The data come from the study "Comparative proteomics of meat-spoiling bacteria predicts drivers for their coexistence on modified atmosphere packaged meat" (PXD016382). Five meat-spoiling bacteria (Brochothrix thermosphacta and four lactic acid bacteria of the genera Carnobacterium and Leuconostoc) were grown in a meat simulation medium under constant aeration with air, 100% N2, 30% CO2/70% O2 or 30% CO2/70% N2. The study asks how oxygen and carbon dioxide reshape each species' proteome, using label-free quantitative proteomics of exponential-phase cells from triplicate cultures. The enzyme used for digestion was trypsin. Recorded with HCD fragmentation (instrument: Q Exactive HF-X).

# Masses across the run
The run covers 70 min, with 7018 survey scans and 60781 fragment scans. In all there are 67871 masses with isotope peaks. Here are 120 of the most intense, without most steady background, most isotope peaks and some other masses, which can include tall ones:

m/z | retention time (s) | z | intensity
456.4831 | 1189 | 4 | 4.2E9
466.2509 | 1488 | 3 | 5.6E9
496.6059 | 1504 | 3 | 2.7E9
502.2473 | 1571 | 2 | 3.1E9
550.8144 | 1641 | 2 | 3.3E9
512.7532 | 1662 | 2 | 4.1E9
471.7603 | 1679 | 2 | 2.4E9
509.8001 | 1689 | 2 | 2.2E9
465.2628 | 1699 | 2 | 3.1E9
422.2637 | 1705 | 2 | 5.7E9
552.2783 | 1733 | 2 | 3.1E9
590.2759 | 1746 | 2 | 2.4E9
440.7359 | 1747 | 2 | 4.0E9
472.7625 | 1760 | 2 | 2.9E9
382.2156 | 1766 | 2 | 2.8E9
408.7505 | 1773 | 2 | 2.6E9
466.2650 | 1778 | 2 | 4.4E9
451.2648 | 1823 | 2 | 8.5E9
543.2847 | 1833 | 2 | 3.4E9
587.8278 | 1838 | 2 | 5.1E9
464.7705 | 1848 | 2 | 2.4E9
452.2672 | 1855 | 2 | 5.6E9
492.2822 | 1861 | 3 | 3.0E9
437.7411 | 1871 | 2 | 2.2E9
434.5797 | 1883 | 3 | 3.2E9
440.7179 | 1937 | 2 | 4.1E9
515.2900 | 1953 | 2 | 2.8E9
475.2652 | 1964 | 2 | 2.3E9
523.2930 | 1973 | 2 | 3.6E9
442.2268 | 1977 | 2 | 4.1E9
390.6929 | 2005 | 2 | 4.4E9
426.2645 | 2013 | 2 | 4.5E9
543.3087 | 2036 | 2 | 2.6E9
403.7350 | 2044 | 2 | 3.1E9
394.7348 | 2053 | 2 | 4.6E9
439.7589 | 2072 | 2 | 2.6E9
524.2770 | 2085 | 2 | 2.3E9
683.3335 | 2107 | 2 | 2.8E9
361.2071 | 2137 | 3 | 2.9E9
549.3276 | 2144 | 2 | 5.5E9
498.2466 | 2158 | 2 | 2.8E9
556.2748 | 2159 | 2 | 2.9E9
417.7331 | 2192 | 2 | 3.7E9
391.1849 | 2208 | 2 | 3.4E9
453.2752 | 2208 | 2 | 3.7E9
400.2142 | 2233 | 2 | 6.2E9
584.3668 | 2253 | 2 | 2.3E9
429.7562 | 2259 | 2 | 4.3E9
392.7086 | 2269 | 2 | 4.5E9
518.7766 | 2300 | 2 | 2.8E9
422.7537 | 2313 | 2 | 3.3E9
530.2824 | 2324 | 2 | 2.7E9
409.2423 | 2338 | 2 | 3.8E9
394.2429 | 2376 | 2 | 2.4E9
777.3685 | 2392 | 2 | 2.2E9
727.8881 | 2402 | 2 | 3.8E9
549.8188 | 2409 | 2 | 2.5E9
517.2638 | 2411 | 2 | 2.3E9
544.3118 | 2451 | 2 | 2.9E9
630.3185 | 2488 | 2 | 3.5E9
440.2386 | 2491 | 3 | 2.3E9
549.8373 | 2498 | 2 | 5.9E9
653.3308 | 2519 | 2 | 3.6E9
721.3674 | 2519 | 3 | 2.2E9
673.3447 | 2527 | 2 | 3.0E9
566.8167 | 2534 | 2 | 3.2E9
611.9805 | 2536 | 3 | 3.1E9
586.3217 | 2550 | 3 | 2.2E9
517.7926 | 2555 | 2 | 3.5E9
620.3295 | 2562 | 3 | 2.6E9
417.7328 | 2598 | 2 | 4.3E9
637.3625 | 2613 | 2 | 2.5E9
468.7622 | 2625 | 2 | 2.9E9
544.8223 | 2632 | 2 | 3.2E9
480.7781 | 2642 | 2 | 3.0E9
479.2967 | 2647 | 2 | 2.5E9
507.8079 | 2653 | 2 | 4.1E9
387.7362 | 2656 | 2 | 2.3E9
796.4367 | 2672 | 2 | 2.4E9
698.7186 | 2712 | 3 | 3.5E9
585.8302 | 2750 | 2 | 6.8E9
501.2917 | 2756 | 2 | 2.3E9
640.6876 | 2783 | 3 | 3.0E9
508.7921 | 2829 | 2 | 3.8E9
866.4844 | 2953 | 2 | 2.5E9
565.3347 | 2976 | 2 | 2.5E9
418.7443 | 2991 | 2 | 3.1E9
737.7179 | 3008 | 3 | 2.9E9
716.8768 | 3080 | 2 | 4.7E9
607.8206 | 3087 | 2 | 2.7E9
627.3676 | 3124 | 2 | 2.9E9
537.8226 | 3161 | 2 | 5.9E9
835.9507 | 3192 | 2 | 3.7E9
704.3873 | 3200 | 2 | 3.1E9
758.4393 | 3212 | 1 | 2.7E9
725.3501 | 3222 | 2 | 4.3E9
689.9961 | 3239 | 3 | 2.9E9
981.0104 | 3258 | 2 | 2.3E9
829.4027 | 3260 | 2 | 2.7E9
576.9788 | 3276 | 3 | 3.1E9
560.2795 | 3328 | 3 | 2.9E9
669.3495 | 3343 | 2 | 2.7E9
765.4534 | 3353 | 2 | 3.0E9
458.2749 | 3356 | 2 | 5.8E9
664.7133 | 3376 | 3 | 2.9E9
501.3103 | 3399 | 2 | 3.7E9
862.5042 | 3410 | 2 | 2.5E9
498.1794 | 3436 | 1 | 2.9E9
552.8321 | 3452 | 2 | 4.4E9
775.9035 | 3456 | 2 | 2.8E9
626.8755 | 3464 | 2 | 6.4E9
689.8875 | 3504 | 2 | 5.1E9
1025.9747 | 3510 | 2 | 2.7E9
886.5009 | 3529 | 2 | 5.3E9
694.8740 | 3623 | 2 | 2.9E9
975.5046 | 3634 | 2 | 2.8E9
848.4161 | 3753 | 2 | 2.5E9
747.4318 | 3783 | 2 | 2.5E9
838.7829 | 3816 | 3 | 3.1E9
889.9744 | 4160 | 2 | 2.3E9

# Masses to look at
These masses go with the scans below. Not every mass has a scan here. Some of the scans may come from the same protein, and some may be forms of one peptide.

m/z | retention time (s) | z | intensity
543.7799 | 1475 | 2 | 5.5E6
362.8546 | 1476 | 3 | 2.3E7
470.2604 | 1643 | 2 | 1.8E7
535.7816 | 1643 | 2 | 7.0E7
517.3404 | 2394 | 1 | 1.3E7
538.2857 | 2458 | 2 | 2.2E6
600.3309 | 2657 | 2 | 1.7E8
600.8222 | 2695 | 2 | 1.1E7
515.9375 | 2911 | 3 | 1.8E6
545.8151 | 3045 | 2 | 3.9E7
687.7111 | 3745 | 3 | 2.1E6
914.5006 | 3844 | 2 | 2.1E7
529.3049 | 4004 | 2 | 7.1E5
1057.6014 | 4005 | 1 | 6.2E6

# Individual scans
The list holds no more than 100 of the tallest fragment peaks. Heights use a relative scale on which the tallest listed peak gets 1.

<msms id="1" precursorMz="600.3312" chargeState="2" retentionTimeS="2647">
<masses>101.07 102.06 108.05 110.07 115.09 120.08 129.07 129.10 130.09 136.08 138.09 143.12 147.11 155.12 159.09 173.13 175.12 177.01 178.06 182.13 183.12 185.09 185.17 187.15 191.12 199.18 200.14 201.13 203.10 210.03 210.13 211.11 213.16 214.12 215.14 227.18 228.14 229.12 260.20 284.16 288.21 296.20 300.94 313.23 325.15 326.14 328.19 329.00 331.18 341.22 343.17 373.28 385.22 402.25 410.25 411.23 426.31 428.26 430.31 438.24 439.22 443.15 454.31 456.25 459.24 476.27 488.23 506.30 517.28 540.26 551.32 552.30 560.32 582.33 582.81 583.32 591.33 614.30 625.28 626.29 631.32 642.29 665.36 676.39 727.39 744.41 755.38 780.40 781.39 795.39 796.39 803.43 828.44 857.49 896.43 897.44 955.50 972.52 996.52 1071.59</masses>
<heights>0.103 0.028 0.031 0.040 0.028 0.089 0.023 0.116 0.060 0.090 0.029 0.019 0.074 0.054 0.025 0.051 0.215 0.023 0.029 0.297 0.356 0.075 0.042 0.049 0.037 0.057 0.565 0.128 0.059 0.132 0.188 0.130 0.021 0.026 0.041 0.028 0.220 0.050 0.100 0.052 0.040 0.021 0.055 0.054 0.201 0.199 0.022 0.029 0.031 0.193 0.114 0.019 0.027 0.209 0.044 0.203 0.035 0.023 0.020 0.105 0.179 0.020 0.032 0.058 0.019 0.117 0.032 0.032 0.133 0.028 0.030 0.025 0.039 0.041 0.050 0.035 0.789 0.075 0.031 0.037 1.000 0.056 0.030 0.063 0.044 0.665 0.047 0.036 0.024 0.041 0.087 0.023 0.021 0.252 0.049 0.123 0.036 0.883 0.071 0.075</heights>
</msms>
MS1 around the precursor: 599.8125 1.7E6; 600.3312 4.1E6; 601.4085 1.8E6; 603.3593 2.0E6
Annotation: y1 175.12 | y2 288.21 | y3 402.25 | y4 517.28 | y5 631.32 | y6 744.41 | y7 857.49 | y8 972.52 | y9 1071.59 | b2 228.14 | b3 343.17 | b4 456.25 | y3-NH3 385.22 | y5-NH3 614.30 | y8-NH3 955.50 | b2-H2O 210.13 | b2-NH3 211.11 | b3-H2O 325.15 | b3-NH3 326.14 | b4-H2O 438.24 | b4-NH3 439.22 | b5-H2O 551.32 | b6-H2O 665.36 | b7-H2O 780.40 | a1 101.07 | a2 200.14 | a4 428.26 | prec-H2O 2+ 591.33 | int(LI-CO) 199.18 | int(DL-CO) 201.13 | int(LI) 227.18 | int(DL) 229.12 | int(VDL) 328.19 | int(LIN) 341.22
Interpretation: QVDLINDNIR
Certainty: very strong

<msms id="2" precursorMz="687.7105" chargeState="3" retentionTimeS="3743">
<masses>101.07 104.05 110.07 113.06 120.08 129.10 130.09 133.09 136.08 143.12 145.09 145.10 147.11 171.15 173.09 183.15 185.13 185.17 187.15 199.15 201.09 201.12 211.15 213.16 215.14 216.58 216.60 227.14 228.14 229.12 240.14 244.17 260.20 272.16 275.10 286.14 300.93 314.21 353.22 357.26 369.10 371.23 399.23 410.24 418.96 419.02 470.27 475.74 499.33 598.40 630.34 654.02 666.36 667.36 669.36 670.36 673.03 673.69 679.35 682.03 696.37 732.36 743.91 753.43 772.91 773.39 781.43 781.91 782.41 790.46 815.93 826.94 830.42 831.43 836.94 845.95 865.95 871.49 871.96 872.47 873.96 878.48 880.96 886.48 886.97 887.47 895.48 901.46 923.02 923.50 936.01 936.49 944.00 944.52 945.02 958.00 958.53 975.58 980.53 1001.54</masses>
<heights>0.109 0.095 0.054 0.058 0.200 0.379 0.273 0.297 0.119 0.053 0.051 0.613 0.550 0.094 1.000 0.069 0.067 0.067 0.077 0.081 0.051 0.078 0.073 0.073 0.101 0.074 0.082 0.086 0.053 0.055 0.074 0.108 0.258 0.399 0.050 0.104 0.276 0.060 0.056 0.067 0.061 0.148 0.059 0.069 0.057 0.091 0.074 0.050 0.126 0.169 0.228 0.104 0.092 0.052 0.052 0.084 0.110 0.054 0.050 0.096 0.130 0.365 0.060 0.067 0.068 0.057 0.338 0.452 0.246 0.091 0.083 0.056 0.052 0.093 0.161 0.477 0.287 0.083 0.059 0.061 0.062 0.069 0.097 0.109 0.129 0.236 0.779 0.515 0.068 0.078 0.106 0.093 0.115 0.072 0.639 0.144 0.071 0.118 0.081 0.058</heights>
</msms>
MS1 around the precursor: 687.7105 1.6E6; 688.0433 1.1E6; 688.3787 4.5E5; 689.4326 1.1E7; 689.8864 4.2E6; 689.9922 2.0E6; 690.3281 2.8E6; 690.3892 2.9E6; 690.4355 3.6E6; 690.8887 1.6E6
Annotation: no ion series assigned
Interpretation: unassigned

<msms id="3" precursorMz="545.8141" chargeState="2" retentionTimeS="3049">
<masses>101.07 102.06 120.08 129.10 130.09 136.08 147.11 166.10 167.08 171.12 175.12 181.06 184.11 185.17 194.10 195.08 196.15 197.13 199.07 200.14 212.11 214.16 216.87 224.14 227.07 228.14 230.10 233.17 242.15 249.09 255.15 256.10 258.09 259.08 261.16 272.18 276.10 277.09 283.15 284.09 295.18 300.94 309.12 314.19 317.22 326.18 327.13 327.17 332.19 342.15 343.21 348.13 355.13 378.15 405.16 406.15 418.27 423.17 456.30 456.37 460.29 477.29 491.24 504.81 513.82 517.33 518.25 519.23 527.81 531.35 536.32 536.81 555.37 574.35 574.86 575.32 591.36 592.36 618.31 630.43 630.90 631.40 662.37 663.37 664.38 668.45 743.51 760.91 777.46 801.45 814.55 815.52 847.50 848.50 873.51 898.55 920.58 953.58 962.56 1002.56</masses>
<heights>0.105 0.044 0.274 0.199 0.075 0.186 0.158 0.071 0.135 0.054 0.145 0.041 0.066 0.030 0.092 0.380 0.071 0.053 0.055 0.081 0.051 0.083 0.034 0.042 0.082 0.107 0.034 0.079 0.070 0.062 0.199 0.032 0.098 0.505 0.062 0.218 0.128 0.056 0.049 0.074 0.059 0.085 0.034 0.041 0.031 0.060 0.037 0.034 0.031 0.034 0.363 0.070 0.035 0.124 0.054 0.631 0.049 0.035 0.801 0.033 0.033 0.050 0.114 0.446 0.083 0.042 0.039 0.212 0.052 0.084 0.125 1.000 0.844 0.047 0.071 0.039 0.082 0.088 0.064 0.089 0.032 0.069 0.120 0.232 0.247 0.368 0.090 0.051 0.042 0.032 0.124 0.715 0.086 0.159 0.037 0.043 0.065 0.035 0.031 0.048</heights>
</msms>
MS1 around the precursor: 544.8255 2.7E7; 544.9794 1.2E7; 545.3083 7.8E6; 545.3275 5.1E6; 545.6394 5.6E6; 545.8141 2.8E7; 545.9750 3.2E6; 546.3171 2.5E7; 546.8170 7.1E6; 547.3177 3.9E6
Annotation: y1 175.12 | y2 272.18 | y3 343.21 | y4 456.30 | y5 555.37 | y6 668.45 | y7 815.52 | y8 962.56 | b2 276.10 | b3 423.17 | y2-NH3 255.15 | y3-NH3 326.18 | b2-CH4SO 212.11 | b2-H2O 258.09 | b2-NH3 259.08 | b3-H2O 405.16 | b3-NH3 406.15 | b4-H2O 518.25 | b4-NH3 519.23 | b5-NH3 618.31 | b7-H2O 801.45 | a1 101.07 | prec-H2O 2+ 536.81 | int(FL-CO) 233.17 | int(FL) 261.16 | Imm-F 120.08
Interpretation: QM[Oxidation]FLVLAPR
Certainty: very strong
Another precursor seems to contribute: M[Oxidation]EALVLTGIK (2+, m/z 545.82): y1 147.11 | b2 277.09 | y3 317.22 | b3 348.13 | y5 531.35 | y6 630.43 | y7 743.51 | y8 814.55

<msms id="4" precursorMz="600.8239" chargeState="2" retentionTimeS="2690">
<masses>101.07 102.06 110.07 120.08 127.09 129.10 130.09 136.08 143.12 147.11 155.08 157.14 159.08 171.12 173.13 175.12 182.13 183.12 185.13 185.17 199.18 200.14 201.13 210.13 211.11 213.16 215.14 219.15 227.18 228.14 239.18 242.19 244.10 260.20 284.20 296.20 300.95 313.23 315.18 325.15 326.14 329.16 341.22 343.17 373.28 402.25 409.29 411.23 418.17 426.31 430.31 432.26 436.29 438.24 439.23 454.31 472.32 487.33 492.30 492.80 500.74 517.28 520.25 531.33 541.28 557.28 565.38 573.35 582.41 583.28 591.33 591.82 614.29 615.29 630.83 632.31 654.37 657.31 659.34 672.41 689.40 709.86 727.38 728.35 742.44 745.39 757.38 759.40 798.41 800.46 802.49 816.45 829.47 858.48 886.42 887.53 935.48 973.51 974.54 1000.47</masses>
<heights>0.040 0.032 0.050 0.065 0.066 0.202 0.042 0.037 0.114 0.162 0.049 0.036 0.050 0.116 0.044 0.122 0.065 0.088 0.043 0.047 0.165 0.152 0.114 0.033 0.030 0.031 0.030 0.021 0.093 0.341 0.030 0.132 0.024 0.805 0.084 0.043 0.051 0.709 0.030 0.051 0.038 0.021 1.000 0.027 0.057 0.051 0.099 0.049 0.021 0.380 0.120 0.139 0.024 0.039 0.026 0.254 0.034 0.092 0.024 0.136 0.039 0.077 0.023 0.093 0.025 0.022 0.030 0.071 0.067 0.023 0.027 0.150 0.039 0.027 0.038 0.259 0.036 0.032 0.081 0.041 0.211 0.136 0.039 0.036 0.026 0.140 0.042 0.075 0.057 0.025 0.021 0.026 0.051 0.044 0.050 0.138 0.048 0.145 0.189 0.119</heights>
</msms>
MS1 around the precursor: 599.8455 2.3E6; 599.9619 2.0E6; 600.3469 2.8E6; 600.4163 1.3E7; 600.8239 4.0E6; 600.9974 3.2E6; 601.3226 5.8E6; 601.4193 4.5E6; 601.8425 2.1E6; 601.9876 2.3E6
Compared with scan 1, the neutral mass is about 0.99 Da heavier. Recurring here: scan 1's b2, b3, y1, y3 and y4. Shifted by that mass: scan 1's y5 to 632.31, y6 to 745.39, y7 to 858.48, y8 to 973.51.
Annotation: y1 175.12 | y3 402.25 | y4 517.28 | y5 632.31 | y6 745.39 | y7 858.48 | y8 973.51 | b2 228.14 | b3 343.17 | y5-H2O 614.29 | y5-NH3 615.29 | y6-H2O 727.38 | b2-H2O 210.13 | b2-NH3 211.11 | b3-H2O 325.15 | b3-NH3 326.14 | b4-H2O 438.24 | b4-NH3 439.23 | a1 101.07 | a2 200.14 | prec-H2O 2+ 591.82
Interpretation: QVDLIN[Deamidated]DNIR
Certainty: very strong

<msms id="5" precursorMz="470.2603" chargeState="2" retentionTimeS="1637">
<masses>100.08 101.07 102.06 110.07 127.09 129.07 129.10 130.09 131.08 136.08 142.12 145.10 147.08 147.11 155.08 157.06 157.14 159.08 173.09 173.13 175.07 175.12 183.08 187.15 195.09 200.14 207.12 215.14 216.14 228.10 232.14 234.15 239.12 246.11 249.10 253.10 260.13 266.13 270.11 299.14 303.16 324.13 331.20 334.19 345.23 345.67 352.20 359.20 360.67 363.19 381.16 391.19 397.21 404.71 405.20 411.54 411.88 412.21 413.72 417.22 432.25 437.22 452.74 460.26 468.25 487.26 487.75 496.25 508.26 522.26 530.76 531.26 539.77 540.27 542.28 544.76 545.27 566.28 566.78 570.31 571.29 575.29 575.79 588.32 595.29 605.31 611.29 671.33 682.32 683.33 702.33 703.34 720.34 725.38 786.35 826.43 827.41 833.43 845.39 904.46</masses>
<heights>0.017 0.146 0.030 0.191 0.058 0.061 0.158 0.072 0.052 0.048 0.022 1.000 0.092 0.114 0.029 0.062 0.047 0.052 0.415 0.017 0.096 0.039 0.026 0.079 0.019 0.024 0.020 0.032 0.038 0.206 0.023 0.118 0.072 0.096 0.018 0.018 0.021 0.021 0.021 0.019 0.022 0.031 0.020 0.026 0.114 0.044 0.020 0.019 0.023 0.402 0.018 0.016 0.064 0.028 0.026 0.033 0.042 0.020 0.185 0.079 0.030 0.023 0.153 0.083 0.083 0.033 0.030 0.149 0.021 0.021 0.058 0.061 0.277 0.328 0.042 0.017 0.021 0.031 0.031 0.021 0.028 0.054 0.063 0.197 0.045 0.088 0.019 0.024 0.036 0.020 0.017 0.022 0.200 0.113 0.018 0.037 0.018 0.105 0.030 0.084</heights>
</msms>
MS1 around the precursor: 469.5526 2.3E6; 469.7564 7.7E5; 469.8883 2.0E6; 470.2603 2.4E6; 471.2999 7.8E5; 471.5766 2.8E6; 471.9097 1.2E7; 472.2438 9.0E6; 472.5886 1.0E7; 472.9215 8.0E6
Annotation: y1 175.12 | y2 232.14 | y3 345.23 | y4 460.26 | y5 588.32 | y6 725.38 | y6 2+ 363.19 | y7 826.43 | y7 2+ 413.72 | b2 215.14 | b3 352.20 | b5 595.29 | y5-H2O 570.31 | y5-NH3 571.29 | y7-H2O 2+ 404.71 | y7-NH3 2+ 405.20 | b3-H2O 334.19 | a2 187.15 | int(HQD) 381.16 | Imm-Q 101.07 | Imm-H 110.07
Interpretation: ITHQDIGR
Certainty: very strong

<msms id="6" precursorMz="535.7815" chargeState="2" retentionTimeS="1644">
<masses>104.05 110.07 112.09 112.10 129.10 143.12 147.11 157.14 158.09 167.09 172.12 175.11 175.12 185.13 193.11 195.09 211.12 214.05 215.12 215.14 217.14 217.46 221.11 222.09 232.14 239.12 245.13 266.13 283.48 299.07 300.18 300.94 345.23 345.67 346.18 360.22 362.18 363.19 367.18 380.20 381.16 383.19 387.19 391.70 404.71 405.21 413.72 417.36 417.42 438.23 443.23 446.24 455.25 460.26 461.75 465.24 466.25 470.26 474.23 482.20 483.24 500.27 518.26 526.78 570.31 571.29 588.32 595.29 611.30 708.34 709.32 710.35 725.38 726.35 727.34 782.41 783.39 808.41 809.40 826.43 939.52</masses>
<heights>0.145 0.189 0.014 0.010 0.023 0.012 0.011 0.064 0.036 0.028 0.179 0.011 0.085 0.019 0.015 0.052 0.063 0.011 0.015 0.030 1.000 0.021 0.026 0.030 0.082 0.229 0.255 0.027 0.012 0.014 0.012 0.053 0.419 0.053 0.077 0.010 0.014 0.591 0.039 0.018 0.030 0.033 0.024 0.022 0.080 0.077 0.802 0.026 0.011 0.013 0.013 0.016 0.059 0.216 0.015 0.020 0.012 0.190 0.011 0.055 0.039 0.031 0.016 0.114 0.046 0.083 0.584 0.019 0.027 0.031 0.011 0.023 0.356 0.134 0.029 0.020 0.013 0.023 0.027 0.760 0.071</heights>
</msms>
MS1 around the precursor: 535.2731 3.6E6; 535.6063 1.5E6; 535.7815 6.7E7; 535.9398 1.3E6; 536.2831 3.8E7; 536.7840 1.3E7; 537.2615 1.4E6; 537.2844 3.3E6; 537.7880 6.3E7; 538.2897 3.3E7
Compared with scan 5, the neutral mass is about 131.04 Da heavier. The two peak together, so the shorter may have broken off the longer in the ion source. Recurring here: that scan's y2, y3, y4, y5, y6, y6 2+, y7 and y7 2+. Moved by the same mass: scan 5's b2 to 346.18 (b3 here), b3 to 483.24 (b4 here).
Annotation: y1 175.12 | y2 232.14 | y3 345.23 | y4 460.26 | y5 588.32 | y6 725.38 | y6 2+ 363.19 | y7 826.43 | y7 2+ 413.72 | y8 939.52 | y8 2+ 470.26 | b2 245.13 | b3 346.18 | b4 483.24 | b5 611.30 | y1-NH3 158.09 | y2-NH3 215.12 | y4-NH3 443.23 | y5-H2O 570.31 | y5-NH3 571.29 | y6-NH3 708.34 | y7-H2O 808.41 | y7-NH3 809.40 | y7-H2O 2+ 404.71 | y7-NH3 2+ 405.21 | y8-NH3 2+ 461.75 | b4-H2O 465.24 | a2 217.14 | a4 455.25 | prec-H2O 2+ 526.78 | int(TH-CO) 211.12 | int(IT) 215.14 | int(TH-H2O) 221.11 | int(TH) 239.12 | int(HQ) 266.13 | int(THQ) 367.18 | int(HQD) 381.16 | int(THQD) 482.20 | Imm-M 104.05 | Imm-H 110.07 | Imm-R-NH3 112.09
Interpretation: MITHQDIGR
Certainty: very strong

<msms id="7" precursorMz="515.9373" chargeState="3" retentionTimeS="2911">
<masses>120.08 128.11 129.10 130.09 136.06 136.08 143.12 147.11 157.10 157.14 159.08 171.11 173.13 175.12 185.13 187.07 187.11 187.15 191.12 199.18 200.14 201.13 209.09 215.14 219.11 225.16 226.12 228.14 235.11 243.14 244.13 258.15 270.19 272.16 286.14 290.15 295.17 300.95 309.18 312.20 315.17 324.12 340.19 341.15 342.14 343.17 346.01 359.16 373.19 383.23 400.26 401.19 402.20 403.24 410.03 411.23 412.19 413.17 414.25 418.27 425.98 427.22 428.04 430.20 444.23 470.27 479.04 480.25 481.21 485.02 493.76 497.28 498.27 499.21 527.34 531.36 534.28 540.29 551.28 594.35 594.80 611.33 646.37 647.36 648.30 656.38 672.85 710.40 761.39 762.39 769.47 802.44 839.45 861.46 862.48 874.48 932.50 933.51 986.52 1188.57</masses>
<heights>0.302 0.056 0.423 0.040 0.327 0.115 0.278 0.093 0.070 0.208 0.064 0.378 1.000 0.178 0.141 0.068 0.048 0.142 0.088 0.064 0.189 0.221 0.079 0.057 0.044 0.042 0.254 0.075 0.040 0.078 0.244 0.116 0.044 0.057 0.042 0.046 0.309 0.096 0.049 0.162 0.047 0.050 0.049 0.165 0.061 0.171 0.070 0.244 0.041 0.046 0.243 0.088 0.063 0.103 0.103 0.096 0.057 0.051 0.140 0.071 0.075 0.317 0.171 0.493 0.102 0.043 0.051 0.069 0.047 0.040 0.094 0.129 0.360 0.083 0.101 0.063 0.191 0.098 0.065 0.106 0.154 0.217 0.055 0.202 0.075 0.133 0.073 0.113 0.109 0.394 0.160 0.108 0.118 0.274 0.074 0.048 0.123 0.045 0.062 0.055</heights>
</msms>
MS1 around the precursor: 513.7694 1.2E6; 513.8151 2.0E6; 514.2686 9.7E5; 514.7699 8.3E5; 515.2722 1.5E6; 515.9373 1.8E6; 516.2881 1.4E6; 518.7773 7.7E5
Annotation: no ion series assigned
Interpretation: not identified

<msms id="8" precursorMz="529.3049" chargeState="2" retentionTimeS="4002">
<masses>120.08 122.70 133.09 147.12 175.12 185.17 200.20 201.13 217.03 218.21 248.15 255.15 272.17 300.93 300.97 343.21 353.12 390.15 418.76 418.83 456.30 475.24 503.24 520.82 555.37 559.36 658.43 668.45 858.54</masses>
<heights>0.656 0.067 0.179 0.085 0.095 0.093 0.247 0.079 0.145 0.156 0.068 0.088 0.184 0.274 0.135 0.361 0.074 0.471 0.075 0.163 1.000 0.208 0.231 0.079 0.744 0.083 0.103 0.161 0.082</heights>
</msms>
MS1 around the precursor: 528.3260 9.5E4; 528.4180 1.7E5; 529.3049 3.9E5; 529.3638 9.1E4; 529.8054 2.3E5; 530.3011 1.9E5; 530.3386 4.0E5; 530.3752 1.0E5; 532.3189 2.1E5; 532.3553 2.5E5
Against scan 3, this peptide measures about 33.02 Da lighter. Shared peaks include scan 3's y1, y2, y3, y4, y5 and y6. Shifted by that mass: scan 3's b3 to 390.15.
Annotation: y1 175.12 | y2 272.17 | y3 343.21 | y4 456.30 | y5 555.37 | y6 668.45 | b3 390.15 | b4 503.24 | y2-NH3 255.15 | a4 475.24 | Imm-F 120.08
Interpretation: [Gln->pyro-Glu]-QMFLVLAPR
Certainty: very strong

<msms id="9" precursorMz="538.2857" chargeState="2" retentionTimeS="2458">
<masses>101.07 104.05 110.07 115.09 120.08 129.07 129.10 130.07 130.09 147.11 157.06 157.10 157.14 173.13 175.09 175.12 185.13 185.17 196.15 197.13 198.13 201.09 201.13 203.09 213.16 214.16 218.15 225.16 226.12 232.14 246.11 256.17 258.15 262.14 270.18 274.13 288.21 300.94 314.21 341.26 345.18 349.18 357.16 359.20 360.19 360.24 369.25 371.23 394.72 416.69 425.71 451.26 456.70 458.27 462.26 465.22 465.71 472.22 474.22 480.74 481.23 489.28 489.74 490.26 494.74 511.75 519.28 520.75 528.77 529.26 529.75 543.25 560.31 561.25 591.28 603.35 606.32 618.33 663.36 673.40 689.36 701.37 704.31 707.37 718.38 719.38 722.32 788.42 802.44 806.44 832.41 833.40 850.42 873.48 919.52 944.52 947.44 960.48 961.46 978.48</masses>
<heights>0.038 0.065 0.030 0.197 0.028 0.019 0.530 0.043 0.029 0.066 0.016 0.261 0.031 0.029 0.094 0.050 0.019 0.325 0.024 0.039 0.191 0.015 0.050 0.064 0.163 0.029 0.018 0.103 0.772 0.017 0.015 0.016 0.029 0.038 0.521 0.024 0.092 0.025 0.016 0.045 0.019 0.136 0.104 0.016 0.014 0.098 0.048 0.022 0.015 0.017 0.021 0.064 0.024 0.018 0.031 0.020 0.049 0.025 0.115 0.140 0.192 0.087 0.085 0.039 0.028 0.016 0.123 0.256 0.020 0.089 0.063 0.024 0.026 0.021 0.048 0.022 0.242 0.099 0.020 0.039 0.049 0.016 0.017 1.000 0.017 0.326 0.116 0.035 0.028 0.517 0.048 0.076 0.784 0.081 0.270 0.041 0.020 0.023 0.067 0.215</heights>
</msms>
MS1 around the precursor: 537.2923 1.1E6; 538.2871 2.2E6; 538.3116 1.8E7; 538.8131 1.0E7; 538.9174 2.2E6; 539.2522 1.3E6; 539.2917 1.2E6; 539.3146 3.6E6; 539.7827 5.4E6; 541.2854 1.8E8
Annotation: y1 147.11 | y2 218.15 | y5 560.31 | y6 673.40 | y7 802.44 | y8 873.48 | y9 944.52 | b2 203.09 | b3 274.13 | y1-H2O 129.10 | y1-NH3 130.09 | y2-NH3 201.13 | y3-NH3 314.21 | a2 175.09 | Imm-M 104.05
Interpretation: MAAELNDIAK
Certainty: strong
Another precursor seems to contribute: GVLVTSGLSDK (2+, m/z 538.31): b2 157.10 | y2 262.14 | b3 270.18 | y3 349.18 | b4 369.25 | y4 462.26 | y5 519.28 | y6 606.32 | y7 707.37 | y8 806.44 | y9 919.52

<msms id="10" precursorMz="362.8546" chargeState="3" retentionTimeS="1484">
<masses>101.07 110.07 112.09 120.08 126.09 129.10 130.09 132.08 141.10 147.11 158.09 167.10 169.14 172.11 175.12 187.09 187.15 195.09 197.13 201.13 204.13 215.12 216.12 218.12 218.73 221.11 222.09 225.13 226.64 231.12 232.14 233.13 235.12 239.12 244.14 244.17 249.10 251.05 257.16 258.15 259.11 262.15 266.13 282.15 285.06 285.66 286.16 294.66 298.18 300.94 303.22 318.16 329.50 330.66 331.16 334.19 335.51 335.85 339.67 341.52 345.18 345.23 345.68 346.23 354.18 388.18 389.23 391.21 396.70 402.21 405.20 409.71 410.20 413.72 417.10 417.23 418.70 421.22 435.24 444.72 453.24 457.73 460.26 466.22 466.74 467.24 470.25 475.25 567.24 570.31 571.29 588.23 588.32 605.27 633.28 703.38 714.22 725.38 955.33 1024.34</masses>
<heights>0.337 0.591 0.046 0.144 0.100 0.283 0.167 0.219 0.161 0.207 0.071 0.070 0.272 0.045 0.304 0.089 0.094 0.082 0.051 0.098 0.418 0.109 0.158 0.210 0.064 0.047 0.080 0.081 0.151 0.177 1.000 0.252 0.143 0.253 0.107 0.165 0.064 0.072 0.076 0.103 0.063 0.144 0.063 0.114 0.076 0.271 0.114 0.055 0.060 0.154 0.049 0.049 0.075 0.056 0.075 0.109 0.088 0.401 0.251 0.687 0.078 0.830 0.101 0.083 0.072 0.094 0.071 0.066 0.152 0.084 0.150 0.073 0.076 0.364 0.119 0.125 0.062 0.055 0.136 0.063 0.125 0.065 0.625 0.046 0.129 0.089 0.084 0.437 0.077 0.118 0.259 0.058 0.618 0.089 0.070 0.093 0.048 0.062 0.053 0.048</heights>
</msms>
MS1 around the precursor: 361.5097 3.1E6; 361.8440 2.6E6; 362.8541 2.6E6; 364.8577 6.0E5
Relative to scan 6, the neutral mass is about 15.99 Da heavier. The peaks in common include scan 6's y1, y2, y3, y4, y5, y6 and y7 2+.
Annotation: y1 175.12 | y2 232.14 | y3 345.23 | y4 460.26 | y5 588.32 | y5 2+ 294.66 | y6 725.38 | y7 2+ 413.72 | y1-NH3 158.09 | y2-NH3 215.12 | y5-H2O 570.31 | y5-NH3 571.29 | y5-H2O 2+ 285.66 | y7-NH3 2+ 405.20 | b2-CH4SO 197.13 | b3-CH4SO 298.18 | b4-CH4SO 435.24 | a2 233.13 | prec-CH4SO 3+ 341.52 | Imm-Q 101.07 | Imm-H 110.07 | Imm-R-NH3 112.09
Interpretation: M[Oxidation]ITHQDIGR
Certainty: very strong

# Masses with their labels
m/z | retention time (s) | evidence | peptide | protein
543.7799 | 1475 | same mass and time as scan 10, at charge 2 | M[Oxidation]ITHQDIGR | infC
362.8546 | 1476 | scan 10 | M[Oxidation]ITHQDIGR | infC
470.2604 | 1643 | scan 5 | ITHQDIGR | infC
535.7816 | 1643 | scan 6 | MITHQDIGR | infC
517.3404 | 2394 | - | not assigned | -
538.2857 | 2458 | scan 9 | MAAELNDIAK | infC
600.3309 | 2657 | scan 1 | QVDLINDNIR | infC
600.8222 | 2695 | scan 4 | QVDLIN[Deamidated]DNIR | infC
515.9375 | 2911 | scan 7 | not assigned | -
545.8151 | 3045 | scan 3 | QM[Oxidation]FLVLAPR | infC
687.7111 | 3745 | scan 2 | not assigned | -
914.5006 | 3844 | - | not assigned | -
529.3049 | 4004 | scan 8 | [Gln->pyro-Glu]-QMFLVLAPR | infC
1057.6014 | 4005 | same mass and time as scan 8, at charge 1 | [Gln->pyro-Glu]-QMFLVLAPR | infC

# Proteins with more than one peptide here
- Scans 1, 3, 4, 5, 6, 8, 9 and 10: 5 peptides of Translation initiation factor IF-3 (infC, A0AB35FYH2). These scans cover residues 9-18, 130-138, 144-153 and 164-172 of its 175 residues.